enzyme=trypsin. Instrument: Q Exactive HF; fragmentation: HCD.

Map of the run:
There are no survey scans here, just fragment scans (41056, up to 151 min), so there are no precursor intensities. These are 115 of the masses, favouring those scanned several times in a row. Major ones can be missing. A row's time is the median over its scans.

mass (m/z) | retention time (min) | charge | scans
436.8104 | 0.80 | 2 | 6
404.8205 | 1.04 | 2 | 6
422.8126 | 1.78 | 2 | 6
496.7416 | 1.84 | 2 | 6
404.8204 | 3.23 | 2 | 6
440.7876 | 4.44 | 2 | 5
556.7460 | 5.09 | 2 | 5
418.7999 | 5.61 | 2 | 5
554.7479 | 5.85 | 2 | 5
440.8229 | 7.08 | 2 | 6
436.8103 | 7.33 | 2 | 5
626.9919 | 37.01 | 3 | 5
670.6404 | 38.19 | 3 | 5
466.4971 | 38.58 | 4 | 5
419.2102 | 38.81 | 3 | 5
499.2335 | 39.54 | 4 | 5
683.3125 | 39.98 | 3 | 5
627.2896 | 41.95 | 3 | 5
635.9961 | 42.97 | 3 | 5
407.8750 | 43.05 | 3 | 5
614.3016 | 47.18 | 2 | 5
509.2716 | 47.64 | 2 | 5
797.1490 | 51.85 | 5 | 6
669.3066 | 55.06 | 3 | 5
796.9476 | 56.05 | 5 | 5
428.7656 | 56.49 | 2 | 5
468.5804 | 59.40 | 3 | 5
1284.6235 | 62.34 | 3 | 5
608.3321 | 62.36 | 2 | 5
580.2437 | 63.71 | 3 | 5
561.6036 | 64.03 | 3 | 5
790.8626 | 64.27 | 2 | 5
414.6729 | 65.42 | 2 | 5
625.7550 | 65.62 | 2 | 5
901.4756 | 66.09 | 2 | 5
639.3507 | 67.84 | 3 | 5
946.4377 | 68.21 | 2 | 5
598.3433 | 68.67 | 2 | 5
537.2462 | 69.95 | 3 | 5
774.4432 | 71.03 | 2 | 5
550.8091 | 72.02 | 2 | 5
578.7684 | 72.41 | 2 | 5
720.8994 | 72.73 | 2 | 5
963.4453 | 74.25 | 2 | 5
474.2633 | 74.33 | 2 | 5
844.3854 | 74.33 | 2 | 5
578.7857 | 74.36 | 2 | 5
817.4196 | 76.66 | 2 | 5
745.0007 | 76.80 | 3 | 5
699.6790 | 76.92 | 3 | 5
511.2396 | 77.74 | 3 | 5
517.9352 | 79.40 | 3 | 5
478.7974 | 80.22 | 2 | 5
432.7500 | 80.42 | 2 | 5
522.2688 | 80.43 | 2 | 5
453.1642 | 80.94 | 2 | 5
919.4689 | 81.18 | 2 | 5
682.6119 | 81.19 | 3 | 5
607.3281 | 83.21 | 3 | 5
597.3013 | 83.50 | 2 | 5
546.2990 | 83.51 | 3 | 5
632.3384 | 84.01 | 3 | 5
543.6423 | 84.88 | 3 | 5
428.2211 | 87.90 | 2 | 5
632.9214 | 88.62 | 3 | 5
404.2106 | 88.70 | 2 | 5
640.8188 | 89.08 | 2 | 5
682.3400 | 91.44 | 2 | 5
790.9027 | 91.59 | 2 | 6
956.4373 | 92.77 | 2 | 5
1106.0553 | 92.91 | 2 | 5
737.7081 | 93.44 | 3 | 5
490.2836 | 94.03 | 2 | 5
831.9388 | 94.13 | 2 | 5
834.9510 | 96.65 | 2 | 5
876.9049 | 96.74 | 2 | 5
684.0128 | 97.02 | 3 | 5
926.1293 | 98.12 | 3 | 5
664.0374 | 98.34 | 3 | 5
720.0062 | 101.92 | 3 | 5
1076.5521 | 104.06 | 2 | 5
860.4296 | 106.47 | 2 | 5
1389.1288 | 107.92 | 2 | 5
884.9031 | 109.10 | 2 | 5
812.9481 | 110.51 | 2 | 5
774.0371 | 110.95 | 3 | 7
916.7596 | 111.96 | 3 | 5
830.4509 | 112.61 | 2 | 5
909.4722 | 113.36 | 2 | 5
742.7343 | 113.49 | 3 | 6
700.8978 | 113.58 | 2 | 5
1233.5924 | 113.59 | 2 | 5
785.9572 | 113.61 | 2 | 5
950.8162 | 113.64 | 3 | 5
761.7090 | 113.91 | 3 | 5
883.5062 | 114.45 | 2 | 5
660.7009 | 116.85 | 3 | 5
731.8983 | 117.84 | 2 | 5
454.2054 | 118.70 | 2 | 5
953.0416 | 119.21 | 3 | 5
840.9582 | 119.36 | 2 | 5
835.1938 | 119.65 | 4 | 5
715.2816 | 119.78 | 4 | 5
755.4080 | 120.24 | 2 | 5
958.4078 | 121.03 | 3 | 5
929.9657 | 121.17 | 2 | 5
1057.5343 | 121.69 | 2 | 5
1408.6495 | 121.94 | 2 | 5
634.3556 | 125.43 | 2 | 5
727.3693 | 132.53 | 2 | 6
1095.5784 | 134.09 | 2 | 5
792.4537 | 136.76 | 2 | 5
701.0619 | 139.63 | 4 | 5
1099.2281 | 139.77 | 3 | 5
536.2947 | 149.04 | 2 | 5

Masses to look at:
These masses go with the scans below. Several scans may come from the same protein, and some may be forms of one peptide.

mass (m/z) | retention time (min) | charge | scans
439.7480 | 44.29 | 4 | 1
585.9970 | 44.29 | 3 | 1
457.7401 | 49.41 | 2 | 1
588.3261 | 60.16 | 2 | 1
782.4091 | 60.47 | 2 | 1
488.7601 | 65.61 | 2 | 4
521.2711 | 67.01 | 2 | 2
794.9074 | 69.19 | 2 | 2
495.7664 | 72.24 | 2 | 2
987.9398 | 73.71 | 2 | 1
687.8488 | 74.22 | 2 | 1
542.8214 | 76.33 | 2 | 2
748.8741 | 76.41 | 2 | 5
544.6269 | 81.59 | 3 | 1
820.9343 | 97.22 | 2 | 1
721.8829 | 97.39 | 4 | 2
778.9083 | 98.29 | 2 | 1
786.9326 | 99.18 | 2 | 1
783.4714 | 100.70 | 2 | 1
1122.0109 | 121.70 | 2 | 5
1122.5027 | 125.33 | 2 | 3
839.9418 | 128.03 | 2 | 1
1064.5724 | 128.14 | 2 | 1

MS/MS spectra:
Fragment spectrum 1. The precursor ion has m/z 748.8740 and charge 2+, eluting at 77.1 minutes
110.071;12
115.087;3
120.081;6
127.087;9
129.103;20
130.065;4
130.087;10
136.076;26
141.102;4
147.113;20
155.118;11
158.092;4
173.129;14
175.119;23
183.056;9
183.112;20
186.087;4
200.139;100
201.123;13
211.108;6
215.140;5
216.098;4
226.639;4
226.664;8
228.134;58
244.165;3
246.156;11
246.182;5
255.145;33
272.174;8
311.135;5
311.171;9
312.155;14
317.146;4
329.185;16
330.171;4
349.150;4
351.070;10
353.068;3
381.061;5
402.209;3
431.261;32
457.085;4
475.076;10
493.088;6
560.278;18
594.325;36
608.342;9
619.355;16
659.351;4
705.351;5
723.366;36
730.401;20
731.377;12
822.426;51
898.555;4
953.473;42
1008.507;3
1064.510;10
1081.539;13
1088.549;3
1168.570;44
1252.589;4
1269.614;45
Candidate: NLTSQMVEYGQVK 99%
Assigned peaks:
- 147.113: y1 +K
- 246.182: y2 +V
- 431.261: y4 +GQ
- 594.325: y5 +Y
- 723.366: y6 +E
- 822.426: y7 +V
- 953.473: y8 +M
- 1081.539: y9 +Q
- 1168.570: y10 +S
- 1269.614: y11 +T
- 228.134: b2 +NL
- 329.185: b3 +T
- 129.103: y1-18
- 130.087: y1-17
- 705.351: y6-18
- 1064.510: y9-17
- 1252.589: y11-17
- 211.108: b2-17
- 311.171: b3-18
- 312.155: b3-17
- 200.139: a2
- 158.092: int(GQ-28)
- 186.087: int(GQ)
- 215.140: int(LT)
- 216.098: int(SQ)
- 317.146: int(TSQ)
- 349.150: int(YGQ)
- 136.076: immonium Y

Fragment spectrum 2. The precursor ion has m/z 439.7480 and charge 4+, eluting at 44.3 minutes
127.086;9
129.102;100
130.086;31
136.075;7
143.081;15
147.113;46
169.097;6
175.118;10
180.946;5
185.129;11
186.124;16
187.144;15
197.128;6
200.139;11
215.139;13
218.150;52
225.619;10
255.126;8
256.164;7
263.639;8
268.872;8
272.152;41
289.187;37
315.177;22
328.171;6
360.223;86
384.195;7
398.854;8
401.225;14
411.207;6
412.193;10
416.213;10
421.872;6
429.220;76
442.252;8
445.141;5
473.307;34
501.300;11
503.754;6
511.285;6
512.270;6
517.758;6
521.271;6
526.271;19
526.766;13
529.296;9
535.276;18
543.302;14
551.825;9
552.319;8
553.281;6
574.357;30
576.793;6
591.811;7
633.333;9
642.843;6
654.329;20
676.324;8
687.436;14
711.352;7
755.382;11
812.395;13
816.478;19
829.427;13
Candidate: TGRNPQTGKEITIAAAK 99%
Assigned peaks:
- 147.113: y1 +K
- 218.150: y2 +A
- 289.187: y3 +A
- 360.223: y4 +A
- 473.307: y5 +I
- 574.357: y6 +T
- 687.436: y7 +I
- 816.478: y8 +E
- 501.300: y10^2 +GK
- 551.825: y11^2 +T
- 315.177: b3 +TGR
- 429.220: b4 +N
- 526.271: b5 +P
- 263.639: b5^2
- 654.329: b6 +Q
- 755.382: b7 +T
- 812.395: b8 +G
- 535.276: b10^2 +KE
- 591.811: b11^2 +I
- 129.102: y1-18
- 130.086: y1-17
- 200.139: y2-18
- 411.207: b4-18
- 412.193: b4-17
- 255.126: b5-17^2
- 633.333: b12-18^2
- 401.225: a4
- 143.081: int(AA)
- 185.129: int(IA)
- 186.124: int(GK)
- 187.144: int(IT-28)
- 197.128: int(IT-18)
- 215.139: int(IT)
- 256.164: int(IAA)
- 328.171: int(GRN)
- 416.213: int(TGKE)

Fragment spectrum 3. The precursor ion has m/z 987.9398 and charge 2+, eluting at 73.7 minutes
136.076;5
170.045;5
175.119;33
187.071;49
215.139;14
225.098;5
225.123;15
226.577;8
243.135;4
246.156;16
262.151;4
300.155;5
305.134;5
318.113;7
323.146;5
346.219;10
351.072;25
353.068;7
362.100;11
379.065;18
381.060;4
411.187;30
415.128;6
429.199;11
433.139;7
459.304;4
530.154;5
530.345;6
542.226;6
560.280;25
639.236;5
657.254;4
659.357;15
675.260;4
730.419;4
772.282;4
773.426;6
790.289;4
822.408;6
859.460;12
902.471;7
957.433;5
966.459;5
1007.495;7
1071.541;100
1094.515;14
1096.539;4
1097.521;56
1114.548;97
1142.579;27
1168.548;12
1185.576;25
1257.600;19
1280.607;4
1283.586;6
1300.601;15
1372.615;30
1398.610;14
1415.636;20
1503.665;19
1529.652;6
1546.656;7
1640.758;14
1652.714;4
Candidate: ELGEMDDAPDENEALK[Carbamyl]R 90%
Assigned peaks:
- 175.119: y1 +R
- 346.219: y2 +K[Carbamyl]
- 459.304: y3 +L
- 530.345: y4 +A
- 773.426: y6 +NE
- 902.471: y7 +E
- 1114.548: y9 +PD
- 1185.576: y10 +A
- 1300.601: y11 +D
- 1415.636: y12 +D
- 1546.656: y13 +M
- 243.135: b2 +EL
- 300.155: b3 +G
- 429.199: b4 +E
- 675.260: b6 +MD
- 790.289: b7 +D
- 1096.539: y9-18
- 1097.521: y9-17
- 1168.548: y10-17
- 1283.586: y11-17
- 1398.610: y12-17
- 1529.652: y13-17
- 225.123: b2-18
- 411.187: b4-18
- 542.226: b5-18
- 657.254: b6-18
- 772.282: b7-18
- 215.139: a2
- 187.071: int(GE)
- 318.113: int(GEM)
- 362.100: int(MDD)
- 433.139: int(GEMD)

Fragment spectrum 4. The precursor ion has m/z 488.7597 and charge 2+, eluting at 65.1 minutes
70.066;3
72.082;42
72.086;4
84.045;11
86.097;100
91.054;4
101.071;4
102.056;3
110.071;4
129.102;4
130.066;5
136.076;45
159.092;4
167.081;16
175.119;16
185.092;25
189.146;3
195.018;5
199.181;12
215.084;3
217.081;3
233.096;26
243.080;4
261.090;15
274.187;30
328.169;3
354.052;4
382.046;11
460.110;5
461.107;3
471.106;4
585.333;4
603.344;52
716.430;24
Candidate: EMIISEVR 95%
Assigned peaks:
- 175.119: y1 +R
- 274.187: y2 +V
- 603.344: y5 +ISE
- 716.430: y6 +I
- 261.090: b2 +EM
- 585.333: y5-18
- 243.080: b2-18
- 102.056: a1
- 233.096: a2
- 217.081: int(SE)
- 72.082: immonium V
- 84.045: immonium E-18
- 86.097: immonium L/I

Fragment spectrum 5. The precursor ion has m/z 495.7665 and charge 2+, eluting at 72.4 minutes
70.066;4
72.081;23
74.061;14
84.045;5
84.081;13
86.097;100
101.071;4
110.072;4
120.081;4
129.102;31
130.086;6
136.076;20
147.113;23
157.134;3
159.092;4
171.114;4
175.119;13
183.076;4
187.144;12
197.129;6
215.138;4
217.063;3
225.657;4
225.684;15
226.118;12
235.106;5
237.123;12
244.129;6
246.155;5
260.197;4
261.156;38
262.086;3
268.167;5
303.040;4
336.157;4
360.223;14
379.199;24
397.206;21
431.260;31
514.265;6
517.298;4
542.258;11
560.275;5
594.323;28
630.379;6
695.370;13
Candidate: [Gln->pyro-Glu]-QALTYAVNK 99%
Assigned peaks:
- 147.113: y1 +K
- 261.156: y2 +N
- 360.223: y3 +V
- 431.260: y4 +A
- 594.323: y5 +Y
- 695.370: y6 +T
- 183.076: b2 +[Gln->pyro-Glu]-QA
- 397.206: b4 +LT
- 560.275: b5 +Y
- 129.102: y1-18
- 130.086: y1-17
- 244.129: y2-17
- 379.199: b4-18
- 542.258: b5-18
- 84.045: a1
- 268.167: a3
- 171.114: int(AV)
- 187.144: int(LT-28)
- 197.129: int(LT-18)
- 215.138: int(LT)
- 235.106: int(YA)
- 336.157: int(TYA)
- 72.081: immonium V
- 74.061: immonium T
- 84.081: immonium K-17
- 86.097: immonium L/I
- 101.071: immonium Q
- 136.076: immonium Y

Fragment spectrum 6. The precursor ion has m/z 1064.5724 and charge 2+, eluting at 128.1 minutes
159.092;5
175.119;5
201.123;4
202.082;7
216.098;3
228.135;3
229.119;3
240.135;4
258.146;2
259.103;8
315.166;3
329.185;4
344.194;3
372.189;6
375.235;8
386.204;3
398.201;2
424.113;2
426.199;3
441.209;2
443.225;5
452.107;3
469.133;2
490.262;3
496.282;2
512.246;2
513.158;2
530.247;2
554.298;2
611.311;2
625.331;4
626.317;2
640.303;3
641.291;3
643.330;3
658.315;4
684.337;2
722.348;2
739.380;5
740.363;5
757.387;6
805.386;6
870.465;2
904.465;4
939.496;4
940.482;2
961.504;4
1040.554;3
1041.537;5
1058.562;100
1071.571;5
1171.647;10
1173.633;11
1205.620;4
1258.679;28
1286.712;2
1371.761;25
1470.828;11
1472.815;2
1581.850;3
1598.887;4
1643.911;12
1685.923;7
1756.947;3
Candidate: NSGLASQVISIPPFQVDLSR 99%
Assigned peaks:
- 175.119: y1 +R
- 375.235: y3 +LS
- 490.262: y4 +D
- 961.504: y8
- 1058.562: y9 +P
- 1171.647: y10 +I
- 1258.679: y11 +S
- 1371.761: y12 +I
- 1470.828: y13 +V
- 1598.887: y14 +Q
- 1685.923: y15 +S
- 1756.947: y16 +A
- 202.082: b2 +NS
- 259.103: b3 +G
- 372.189: b4 +L
- 443.225: b5 +A
- 658.315: b7 +SQ
- 757.387: b8 +V
- 870.465: b9 +I
- 1040.554: y9-18
- 1041.537: y9-17
- 1581.850: y14-17
- 426.199: b5-17
- 512.246: b6-18
- 640.303: b7-18
- 641.291: b7-17
- 739.380: b8-18
- 740.363: b8-17
- 939.496: b10-18
- 344.194: a4
- 201.123: int(IS)
- 216.098: int(SQ)
- 228.135: int(QV)
- 229.119: int(DL)
- 240.135: int(SGL-18)
- 258.146: int(SGL)
- 315.166: int(SQV)
- 329.185: int(SGLA)
- 386.204: int(ASQV)
- 684.337: int(PPFQVD)

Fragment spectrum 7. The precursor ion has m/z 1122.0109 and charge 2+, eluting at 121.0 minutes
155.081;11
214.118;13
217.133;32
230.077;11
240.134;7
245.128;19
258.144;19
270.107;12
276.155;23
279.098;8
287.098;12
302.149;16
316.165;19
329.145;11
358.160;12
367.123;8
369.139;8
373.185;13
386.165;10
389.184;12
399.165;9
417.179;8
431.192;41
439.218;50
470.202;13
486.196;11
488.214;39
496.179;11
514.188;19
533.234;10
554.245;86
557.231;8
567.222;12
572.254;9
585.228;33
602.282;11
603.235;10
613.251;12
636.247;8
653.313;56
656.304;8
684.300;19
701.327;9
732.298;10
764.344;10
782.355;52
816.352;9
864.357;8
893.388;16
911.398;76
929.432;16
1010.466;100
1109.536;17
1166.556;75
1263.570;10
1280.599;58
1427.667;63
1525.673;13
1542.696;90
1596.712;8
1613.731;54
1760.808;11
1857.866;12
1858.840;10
Candidate: VNDGPFADFNGVVEEVDYEK 99%
Assigned peaks:
- 276.155: y2 +EK
- 439.218: y3 +Y
- 554.245: y4 +D
- 653.313: y5 +V
- 782.355: y6 +E
- 911.398: y7 +E
- 1010.466: y8 +V
- 1109.536: y9 +V
- 1166.556: y10 +G
- 1280.599: y11 +N
- 1427.667: y12 +F
- 1542.696: y13 +D
- 1613.731: y14 +A
- 1760.808: y15 +F
- 1857.866: y16 +P
- 929.432: y16^2
- 214.118: b2 +VN
- 329.145: b3 +D
- 386.165: b4 +G
- 701.327: b7 +PFA
- 816.352: b8 +D
- 258.144: y2-18
- 764.344: y6-18
- 893.388: y7-18
- 1263.570: y11-17
- 1525.673: y13-17
- 1596.712: y14-17
- 369.139: b4-17
- 684.300: b7-17
- 155.081: int(GP)
- 217.133: int(PF-28)
- 230.077: int(ND)
- 245.128: int(PF)
- 270.107: int(DGP)
- 279.098: int(DY)
- 287.098: int(NDG)
- 302.149: int(GPF)
- 316.165: int(PFA)
- 358.160: int(VEE)
- 373.185: int(GPFA)
- 417.179: int(DGPF)
- 431.192: int(PFAD)

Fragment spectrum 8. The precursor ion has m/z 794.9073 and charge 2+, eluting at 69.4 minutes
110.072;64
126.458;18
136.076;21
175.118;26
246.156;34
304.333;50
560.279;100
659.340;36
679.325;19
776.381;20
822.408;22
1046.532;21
Candidate: unknown

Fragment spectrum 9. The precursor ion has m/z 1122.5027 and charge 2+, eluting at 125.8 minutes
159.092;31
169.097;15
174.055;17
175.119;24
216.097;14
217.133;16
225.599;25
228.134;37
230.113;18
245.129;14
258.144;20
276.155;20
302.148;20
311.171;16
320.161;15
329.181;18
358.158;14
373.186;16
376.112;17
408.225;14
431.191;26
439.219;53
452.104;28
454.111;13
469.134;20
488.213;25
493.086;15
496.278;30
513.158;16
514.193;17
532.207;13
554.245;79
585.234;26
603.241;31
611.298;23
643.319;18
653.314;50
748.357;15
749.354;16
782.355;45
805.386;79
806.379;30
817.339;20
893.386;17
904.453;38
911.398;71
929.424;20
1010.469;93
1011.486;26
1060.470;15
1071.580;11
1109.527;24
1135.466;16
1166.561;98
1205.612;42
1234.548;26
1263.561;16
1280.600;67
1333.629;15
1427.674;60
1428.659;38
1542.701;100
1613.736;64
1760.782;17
Compared with scan 7, this peptide measures about 0.98 Da heavier. The peaks in common include that scan's y9, y10, y11, y12, y13, y14, y15 and y16^2. Moved by the same mass: that scan's b8 to 817.339.
Candidate: VN[Deamidated]DGPFADFNGVVEEVDYEK 95%
Assigned peaks:
- 276.155: y2 +EK
- 439.219: y3 +Y
- 554.245: y4 +D
- 653.314: y5 +V
- 782.355: y6 +E
- 911.398: y7 +E
- 1010.469: y8 +V
- 1109.527: y9 +V
- 1166.561: y10 +G
- 1280.600: y11 +N
- 1427.674: y12 +F
- 1542.701: y13 +D
- 1613.736: y14 +A
- 1760.782: y15 +F
- 929.424: y16^2 +P
- 817.339: b8
- 1135.466: b11 +FNG
- 1234.548: b12 +V
- 1333.629: b13 +V
- 258.144: y2-18
- 893.386: y7-18
- 1263.561: y11-17
- 217.133: int(PF-28)
- 245.129: int(PF)
- 302.148: int(GPF)
- 358.158: int(VEE)
- 373.186: int(GPFA)
- 431.191: int(PFAD)

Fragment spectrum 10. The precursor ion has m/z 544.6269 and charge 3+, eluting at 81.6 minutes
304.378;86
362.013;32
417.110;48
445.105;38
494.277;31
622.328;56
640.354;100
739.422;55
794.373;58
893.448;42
Candidate: RPLSWVVGDQGVYR 90%
Assigned peaks:
- 622.328: y5
- 794.373: y7 +GD
- 893.448: y8 +V
- 640.354: b5
- 739.422: b6 +V

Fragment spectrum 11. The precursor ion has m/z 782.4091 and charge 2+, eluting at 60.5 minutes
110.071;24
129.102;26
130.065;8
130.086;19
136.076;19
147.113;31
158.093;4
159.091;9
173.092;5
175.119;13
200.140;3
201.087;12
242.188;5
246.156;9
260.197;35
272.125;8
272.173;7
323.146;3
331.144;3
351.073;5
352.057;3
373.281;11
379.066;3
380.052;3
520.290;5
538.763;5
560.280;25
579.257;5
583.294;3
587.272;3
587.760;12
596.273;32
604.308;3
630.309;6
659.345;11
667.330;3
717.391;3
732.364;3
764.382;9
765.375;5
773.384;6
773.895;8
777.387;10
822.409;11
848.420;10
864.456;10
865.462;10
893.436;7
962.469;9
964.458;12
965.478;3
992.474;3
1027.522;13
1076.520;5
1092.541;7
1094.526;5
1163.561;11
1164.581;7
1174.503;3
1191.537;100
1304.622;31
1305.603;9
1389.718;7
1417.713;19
Candidate: YSLRQEANNDILK 99%
Assigned peaks:
- 147.113: y1 +K
- 260.197: y2 +L
- 373.281: y3 +I
- 520.290: b4
- 777.387: b6 +QE
- 848.420: b7 +A
- 962.469: b8 +N
- 1076.520: b9 +N
- 538.763: b9^2
- 1191.537: b10 +D
- 596.273: b10^2
- 1304.622: b11 +I
- 1417.713: b12 +L
- 129.102: y1-18
- 130.086: y1-17
- 242.188: y2-18
- 1174.503: b10-17
- 587.272: b10-18^2
- 587.760: b10-17^2
- 1389.718: a12
- 773.895: p-17^2
- 173.092: int(EA-28)
- 201.087: int(EA)
- 136.076: immonium Y

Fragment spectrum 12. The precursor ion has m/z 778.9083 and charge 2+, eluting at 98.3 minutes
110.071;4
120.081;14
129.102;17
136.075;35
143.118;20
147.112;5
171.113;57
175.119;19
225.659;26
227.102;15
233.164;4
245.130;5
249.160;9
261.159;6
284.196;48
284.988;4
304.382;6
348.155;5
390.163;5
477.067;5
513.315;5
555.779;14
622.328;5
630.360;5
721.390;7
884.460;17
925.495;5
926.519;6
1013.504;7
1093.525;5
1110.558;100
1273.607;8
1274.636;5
Candidate: AVLYPEYVQTFAR 99%
Assigned peaks:
- 175.119: y1 +R
- 622.328: y5
- 721.390: y6 +V
- 884.460: y7 +Y
- 1013.504: y8 +E
- 1110.558: y9 +P
- 555.779: y9^2
- 1273.607: y10 +Y
- 171.113: b2 +AV
- 284.196: b3 +L
- 1093.525: y9-17
- 143.118: a2
- 227.102: int(PE)
- 390.163: int(YPE)
- 120.081: immonium F
- 136.075: immonium Y

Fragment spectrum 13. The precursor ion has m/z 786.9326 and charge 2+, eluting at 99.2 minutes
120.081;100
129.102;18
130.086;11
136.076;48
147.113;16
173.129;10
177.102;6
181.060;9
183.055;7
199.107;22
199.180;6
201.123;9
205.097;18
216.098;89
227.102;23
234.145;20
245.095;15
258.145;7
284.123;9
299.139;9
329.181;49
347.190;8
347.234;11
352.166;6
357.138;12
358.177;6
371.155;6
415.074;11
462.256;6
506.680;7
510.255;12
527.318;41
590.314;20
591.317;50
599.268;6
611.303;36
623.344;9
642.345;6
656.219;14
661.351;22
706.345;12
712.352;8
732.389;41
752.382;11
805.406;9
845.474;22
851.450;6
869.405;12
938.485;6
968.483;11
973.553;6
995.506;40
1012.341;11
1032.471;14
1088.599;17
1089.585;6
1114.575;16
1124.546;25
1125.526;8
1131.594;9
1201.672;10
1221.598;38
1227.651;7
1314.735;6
Candidate: SQLIDK[Carbamyl]IAAGADISK 90%
Assigned peaks:
- 147.113: y1 +K
- 234.145: y2 +S
- 462.256: y4 +DI
- 590.314: y6 +GA
- 661.351: y7 +A
- 732.389: y8 +A
- 845.474: y9 +I
- 1131.594: y11 +DK[Carbamyl]
- 216.098: b2 +SQ
- 329.181: b3 +L
- 129.102: y1-18
- 130.086: y1-17
- 1114.575: y11-17
- 1227.651: y12-17

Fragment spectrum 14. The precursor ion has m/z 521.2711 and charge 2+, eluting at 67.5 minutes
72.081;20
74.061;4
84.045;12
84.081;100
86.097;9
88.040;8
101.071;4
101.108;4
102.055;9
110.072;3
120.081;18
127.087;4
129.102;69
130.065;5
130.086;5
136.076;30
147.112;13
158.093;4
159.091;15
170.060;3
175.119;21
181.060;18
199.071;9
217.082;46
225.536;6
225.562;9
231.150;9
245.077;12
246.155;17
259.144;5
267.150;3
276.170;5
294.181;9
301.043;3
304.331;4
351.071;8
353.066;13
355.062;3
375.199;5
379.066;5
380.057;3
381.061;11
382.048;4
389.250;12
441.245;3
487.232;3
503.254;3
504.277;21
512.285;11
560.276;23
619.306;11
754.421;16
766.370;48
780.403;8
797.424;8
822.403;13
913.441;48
Candidate: KFFDDLTR 99%
Assigned peaks:
- 175.119: y1 +R
- 389.250: y3 +LT
- 504.277: y4 +D
- 619.306: y5 +D
- 913.441: y7 +FF
- 276.170: b2 +KF
- 766.370: b6
- 158.093: y1-17
- 259.144: b2-17
- 101.108: a1
- 74.061: immonium T
- 84.081: immonium K-17
- 86.097: immonium L/I
- 88.040: immonium D
- 120.081: immonium F

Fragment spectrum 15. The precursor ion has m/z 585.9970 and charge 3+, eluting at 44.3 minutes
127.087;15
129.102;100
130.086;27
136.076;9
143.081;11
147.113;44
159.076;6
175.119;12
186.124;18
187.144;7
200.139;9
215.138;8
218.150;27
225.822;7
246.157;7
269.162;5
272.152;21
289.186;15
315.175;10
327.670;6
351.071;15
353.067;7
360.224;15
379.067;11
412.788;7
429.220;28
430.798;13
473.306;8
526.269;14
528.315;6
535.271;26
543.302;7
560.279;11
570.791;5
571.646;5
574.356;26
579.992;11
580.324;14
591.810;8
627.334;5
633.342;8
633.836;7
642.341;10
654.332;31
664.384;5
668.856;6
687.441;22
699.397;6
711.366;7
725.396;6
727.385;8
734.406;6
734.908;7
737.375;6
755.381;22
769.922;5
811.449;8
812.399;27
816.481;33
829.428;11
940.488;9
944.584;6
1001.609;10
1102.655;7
The same neutral mass as scan 2, at another charge and at about the same time. The peaks in common include that scan's y1, y2, y3, y4, y5, y6, y7 and y8.
Candidate: TGRNPQTGKEITIAAAK 99%
Assigned peaks:
- 147.113: y1 +K
- 218.150: y2 +A
- 289.186: y3 +A
- 360.224: y4 +A
- 473.306: y5 +I
- 574.356: y6 +T
- 687.441: y7 +I
- 816.481: y8 +E
- 944.584: y9 +K
- 1001.609: y10 +G
- 1102.655: y11 +T
- 664.384: y13^2 +PQ
- 159.076: b2 +TG
- 315.175: b3 +R
- 429.220: b4 +N
- 526.269: b5 +P
- 654.332: b6 +Q
- 327.670: b6^2
- 755.381: b7 +T
- 812.399: b8 +G
- 940.488: b9 +K
- 535.271: b10^2 +E
- 591.810: b11^2 +I
- 642.341: b12^2 +T
- 734.406: b14^2 +IA
- 769.922: b15^2 +A
- 129.102: y1-18
- 130.086: y1-17
- 200.139: y2-18
- 737.375: b7-18
- 633.342: b12-18^2
- 633.836: b12-17^2
- 725.396: b14-18^2
- 727.385: a7
- 579.992: p-18^3
- 580.324: p-17^3
- 143.081: int(AA)
- 186.124: int(GK)
- 187.144: int(IT-28)
- 215.138: int(IT)
- 734.908: b14^2 iso1

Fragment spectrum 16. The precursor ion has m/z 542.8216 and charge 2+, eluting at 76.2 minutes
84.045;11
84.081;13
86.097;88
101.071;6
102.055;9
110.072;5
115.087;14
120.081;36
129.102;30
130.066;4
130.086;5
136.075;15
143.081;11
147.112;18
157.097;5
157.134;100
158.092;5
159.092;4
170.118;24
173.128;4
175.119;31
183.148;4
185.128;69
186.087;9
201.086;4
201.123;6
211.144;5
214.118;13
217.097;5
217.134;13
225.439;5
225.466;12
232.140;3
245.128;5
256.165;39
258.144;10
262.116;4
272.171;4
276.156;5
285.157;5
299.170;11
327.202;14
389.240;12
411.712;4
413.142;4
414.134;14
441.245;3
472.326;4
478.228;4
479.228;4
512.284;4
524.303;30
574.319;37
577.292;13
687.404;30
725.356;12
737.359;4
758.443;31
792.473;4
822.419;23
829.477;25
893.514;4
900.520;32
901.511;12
Candidate: ALAAALGQIEK 99%
Assigned peaks:
- 147.112: y1 +K
- 276.156: y2 +E
- 389.240: y3 +I
- 574.319: y5 +GQ
- 687.404: y6 +L
- 758.443: y7 +A
- 829.477: y8 +A
- 900.520: y9 +A
- 185.128: b2 +AL
- 256.165: b3 +A
- 327.202: b4 +A
- 129.102: y1-18
- 130.086: y1-17
- 258.144: y2-18
- 157.134: a2
- 115.087: int(AA-28)
- 143.081: int(AA)
- 158.092: int(GQ-28)
- 186.087: int(GQ)
- 214.118: int(AAA)
- 299.170: int(LGQ)
- 84.045: immonium E-18
- 84.081: immonium K-17
- 86.097: immonium L/I
- 101.071: immonium Q
- 102.055: immonium E

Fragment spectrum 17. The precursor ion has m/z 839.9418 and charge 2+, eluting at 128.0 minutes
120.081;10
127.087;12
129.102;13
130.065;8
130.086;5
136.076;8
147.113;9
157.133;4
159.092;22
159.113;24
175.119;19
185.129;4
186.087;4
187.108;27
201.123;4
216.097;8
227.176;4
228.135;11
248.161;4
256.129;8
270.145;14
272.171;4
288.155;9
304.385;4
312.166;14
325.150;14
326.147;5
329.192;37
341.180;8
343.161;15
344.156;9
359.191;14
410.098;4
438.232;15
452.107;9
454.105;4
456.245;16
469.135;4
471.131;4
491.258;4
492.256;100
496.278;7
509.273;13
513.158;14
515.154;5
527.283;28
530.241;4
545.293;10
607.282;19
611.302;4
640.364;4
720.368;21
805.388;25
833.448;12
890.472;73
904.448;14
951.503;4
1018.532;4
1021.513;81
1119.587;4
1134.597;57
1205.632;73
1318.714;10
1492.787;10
Candidate: SVSSLAIMGLIDFP[Oxidation]GR 99%
Assigned peaks:
- 175.119: y1 +R
- 492.256: y4 +FP[Oxidation]G
- 607.282: y5 +D
- 720.368: y6 +I
- 833.448: y7 +L
- 890.472: y8 +G
- 1021.513: y9 +M
- 1134.597: y10 +I
- 1205.632: y11 +A
- 1318.714: y12 +L
- 1492.787: y14 +SS
- 187.108: b2 +SV
- 545.293: b6
- 256.129: b3-18
- 343.161: b4-18
- 456.245: b5-18
- 527.283: b6-18
- 640.364: b7-18
- 159.113: a2
- 157.133: int(LA-28)
- 185.129: int(LA)
- 201.123: int(SL)
- 227.176: int(LI)
- 270.145: int(SSL-18)
- 288.155: int(SSL)
- 359.191: int(SSLA)
- 120.081: immonium F

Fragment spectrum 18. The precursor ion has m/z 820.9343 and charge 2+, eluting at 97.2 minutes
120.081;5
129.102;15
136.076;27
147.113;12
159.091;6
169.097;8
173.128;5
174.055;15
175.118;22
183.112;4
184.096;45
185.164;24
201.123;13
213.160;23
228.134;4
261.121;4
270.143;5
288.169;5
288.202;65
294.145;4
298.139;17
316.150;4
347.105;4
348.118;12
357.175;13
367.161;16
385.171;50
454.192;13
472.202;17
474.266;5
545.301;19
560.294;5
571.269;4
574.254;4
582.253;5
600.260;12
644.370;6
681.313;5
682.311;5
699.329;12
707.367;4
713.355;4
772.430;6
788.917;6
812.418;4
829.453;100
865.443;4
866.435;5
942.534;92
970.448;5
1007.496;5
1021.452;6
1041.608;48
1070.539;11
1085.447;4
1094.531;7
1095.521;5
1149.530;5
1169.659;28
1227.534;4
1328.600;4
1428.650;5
Candidate: GADK[Succinyl]QVIGQVAADLR 90%
Assigned peaks:
- 175.118: y1 +R
- 288.202: y2 +L
- 474.266: y4 +AD
- 545.301: y5 +A
- 644.370: y6 +V
- 772.430: y7 +Q
- 829.453: y8 +G
- 942.534: y9 +I
- 1041.608: y10 +V
- 1169.659: y11 +Q
- 472.202: b4
- 600.260: b5 +Q
- 699.329: b6 +V
- 812.418: b7 +I
- 454.192: b4-18
- 582.253: b5-18
- 681.313: b6-18
- 185.164: int(VI-28)
- 213.160: int(VI)
- 228.134: int(QV)
- 357.175: int(K[Succinyl]Q)
- 571.269: int(DK[Succinyl]QV)

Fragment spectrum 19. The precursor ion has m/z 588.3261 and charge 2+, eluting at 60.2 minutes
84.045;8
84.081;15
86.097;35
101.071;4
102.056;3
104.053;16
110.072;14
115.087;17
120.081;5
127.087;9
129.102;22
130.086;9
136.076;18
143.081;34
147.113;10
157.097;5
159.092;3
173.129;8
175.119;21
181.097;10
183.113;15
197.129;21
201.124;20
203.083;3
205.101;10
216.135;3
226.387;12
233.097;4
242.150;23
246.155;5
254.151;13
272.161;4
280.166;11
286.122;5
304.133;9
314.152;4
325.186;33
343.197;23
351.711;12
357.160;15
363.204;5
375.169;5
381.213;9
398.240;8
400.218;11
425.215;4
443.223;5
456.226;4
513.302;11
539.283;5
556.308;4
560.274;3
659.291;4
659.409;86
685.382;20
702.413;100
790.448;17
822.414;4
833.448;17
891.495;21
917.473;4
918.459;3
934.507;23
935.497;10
Candidate: AAVTMPSSK[Carbamyl]LK 90%
Assigned peaks:
- 147.113: y1 +K
- 702.413: y6
- 351.711: y6^2
- 833.448: y7 +M
- 934.507: y8 +T
- 143.081: b2 +AA
- 242.150: b3 +V
- 343.197: b4 +T
- 129.102: y1-18
- 130.086: y1-17
- 685.382: y6-17
- 917.473: y8-17
- 325.186: b4-18
- 456.226: b5-18
- 115.087: a2
- 173.129: int(VT-28)
- 183.113: int(VT-18)
- 201.124: int(VT)
- 205.101: int(TM-28)
- 233.097: int(TM)
- 254.151: int(AVT-18)
- 272.161: int(AVT)
- 443.223: int(PSSK[Carbamyl])
- 556.308: int(PSSK[Carbamyl]L)
- 84.081: immonium K-17
- 86.097: immonium L/I
- 104.053: immonium M

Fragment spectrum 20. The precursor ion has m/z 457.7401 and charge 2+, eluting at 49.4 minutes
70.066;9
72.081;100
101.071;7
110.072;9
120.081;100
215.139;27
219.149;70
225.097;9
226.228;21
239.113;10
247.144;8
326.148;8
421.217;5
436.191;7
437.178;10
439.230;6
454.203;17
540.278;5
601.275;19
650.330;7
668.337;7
Candidate: VFQTHSPV 98%
Assigned peaks:
- 215.139: y2 +PV
- 439.230: y4 +HS
- 540.278: y5 +T
- 668.337: y6 +Q
- 247.144: b2 +VF
- 421.217: y4-18
- 650.330: y6-18
- 219.149: a2
- 225.097: int(HS)
- 239.113: int(TH)
- 326.148: int(THS)
- 454.203: int(QTHS)
- 70.066: immonium P
- 72.081: immonium V
- 101.071: immonium Q
- 110.072: immonium H
- 120.081: immonium F

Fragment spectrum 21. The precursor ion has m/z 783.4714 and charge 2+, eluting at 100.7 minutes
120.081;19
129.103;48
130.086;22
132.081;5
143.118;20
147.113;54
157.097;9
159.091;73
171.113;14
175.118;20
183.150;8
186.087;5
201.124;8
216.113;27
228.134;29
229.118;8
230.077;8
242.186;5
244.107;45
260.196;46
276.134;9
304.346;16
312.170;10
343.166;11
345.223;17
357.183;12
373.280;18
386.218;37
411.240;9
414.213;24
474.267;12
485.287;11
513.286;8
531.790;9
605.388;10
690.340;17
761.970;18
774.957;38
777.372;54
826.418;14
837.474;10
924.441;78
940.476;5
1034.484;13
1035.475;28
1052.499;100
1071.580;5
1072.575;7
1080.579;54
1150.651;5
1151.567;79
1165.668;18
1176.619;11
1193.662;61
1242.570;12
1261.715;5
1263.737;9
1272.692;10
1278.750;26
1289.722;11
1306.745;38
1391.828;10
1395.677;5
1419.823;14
Candidate: [Carbamyl]-IAEVRPQVSGIILK 85%; else other 15%
Assigned peaks:
- 147.113: y1 +K
- 260.196: y2 +L
- 373.280: y3 +I
- 605.388: y11^2
- 157.097: b1 +[Carbamyl]-I
- 228.134: b2 +A
- 1080.579: b10
- 1193.662: b11 +I
- 1306.745: b12 +I
- 1419.823: b13 +L
- 130.086: y1-17
- 242.186: y2-18
- 1391.828: y13-18
- 531.790: b10-18^2
- 1289.722: b12-17
- 129.103: a1
- 1165.668: a11
- 1278.750: a12
- 774.957: p-17^2

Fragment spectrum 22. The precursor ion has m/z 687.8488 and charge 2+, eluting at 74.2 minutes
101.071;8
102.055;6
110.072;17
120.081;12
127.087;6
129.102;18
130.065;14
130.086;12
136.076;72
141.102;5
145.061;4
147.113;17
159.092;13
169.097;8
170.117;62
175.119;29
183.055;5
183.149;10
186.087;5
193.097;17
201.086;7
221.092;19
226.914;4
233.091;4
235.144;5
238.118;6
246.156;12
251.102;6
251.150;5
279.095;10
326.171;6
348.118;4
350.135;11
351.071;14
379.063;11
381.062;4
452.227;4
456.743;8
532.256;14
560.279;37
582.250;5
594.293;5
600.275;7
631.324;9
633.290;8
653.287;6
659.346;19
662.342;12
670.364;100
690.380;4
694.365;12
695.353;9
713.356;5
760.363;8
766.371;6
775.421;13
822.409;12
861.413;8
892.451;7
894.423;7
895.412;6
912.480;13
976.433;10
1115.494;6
Candidate: unassigned

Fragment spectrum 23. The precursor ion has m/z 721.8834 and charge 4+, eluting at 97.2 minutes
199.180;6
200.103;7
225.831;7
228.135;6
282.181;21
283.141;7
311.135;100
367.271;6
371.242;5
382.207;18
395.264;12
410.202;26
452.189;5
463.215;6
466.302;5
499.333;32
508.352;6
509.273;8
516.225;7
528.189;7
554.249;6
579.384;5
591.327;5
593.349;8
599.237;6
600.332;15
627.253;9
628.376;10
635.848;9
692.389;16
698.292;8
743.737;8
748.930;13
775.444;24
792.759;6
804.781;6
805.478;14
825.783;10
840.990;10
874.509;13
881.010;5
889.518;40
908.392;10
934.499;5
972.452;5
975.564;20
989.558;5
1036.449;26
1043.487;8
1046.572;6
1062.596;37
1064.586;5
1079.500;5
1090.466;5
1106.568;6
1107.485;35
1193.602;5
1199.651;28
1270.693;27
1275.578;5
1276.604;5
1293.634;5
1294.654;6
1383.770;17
Candidate: [Gln->pyro-Glu]-QAQVVMHDQAPALIIAHSTVYEPVRK 60%; else other 40%
Assigned peaks:
- 499.333: y4
- 628.376: y5 +E
- 792.759: y21^3
- 825.783: y22^3 +V
- 311.135: b3 +[Gln->pyro-Glu]-QAQ
- 410.202: b4 +V
- 509.273: b5 +V
- 1193.602: b22^2
- 283.141: a3
- 382.207: a4
- 282.181: int(PAL)
- 395.264: int(PALI)
- 452.189: int(HDQA)
- 508.352: int(PALII)
- 579.384: int(PALIIA)

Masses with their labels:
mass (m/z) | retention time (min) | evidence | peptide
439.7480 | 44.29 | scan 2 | TGRNPQTGKEITIAAAK
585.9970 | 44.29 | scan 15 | TGRNPQTGKEITIAAAK
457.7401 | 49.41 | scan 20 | VFQTHSPV
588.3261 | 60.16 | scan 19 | AAVTMPSSK[Carbamyl]LK
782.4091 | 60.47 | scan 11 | YSLRQEANNDILK
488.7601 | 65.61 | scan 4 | EMIISEVR
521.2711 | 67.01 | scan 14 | KFFDDLTR
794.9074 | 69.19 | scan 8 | unlabelled
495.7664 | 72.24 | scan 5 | [Gln->pyro-Glu]-QALTYAVNK
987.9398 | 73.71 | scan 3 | ELGEMDDAPDENEALK[Carbamyl]R
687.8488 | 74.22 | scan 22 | unlabelled
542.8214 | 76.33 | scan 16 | ALAAALGQIEK
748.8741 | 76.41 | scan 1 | NLTSQMVEYGQVK
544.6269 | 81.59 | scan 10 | RPLSWVVGDQGVYR
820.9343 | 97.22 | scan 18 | GADK[Succinyl]QVIGQVAADLR
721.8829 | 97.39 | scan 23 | [Gln->pyro-Glu]-QAQVVMHDQAPALIIAHSTVYEPVRK (uncertain)
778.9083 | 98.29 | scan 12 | AVLYPEYVQTFAR
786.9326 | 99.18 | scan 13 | SQLIDK[Carbamyl]IAAGADISK
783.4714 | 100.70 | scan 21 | [Carbamyl]-IAEVRPQVSGIILK
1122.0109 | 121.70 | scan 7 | VNDGPFADFNGVVEEVDYEK
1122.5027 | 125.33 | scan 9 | VN[Deamidated]DGPFADFNGVVEEVDYEK
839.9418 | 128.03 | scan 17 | SVSSLAIMGLIDFP[Oxidation]GR
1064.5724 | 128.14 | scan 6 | NSGLASQVISIPPFQVDLSR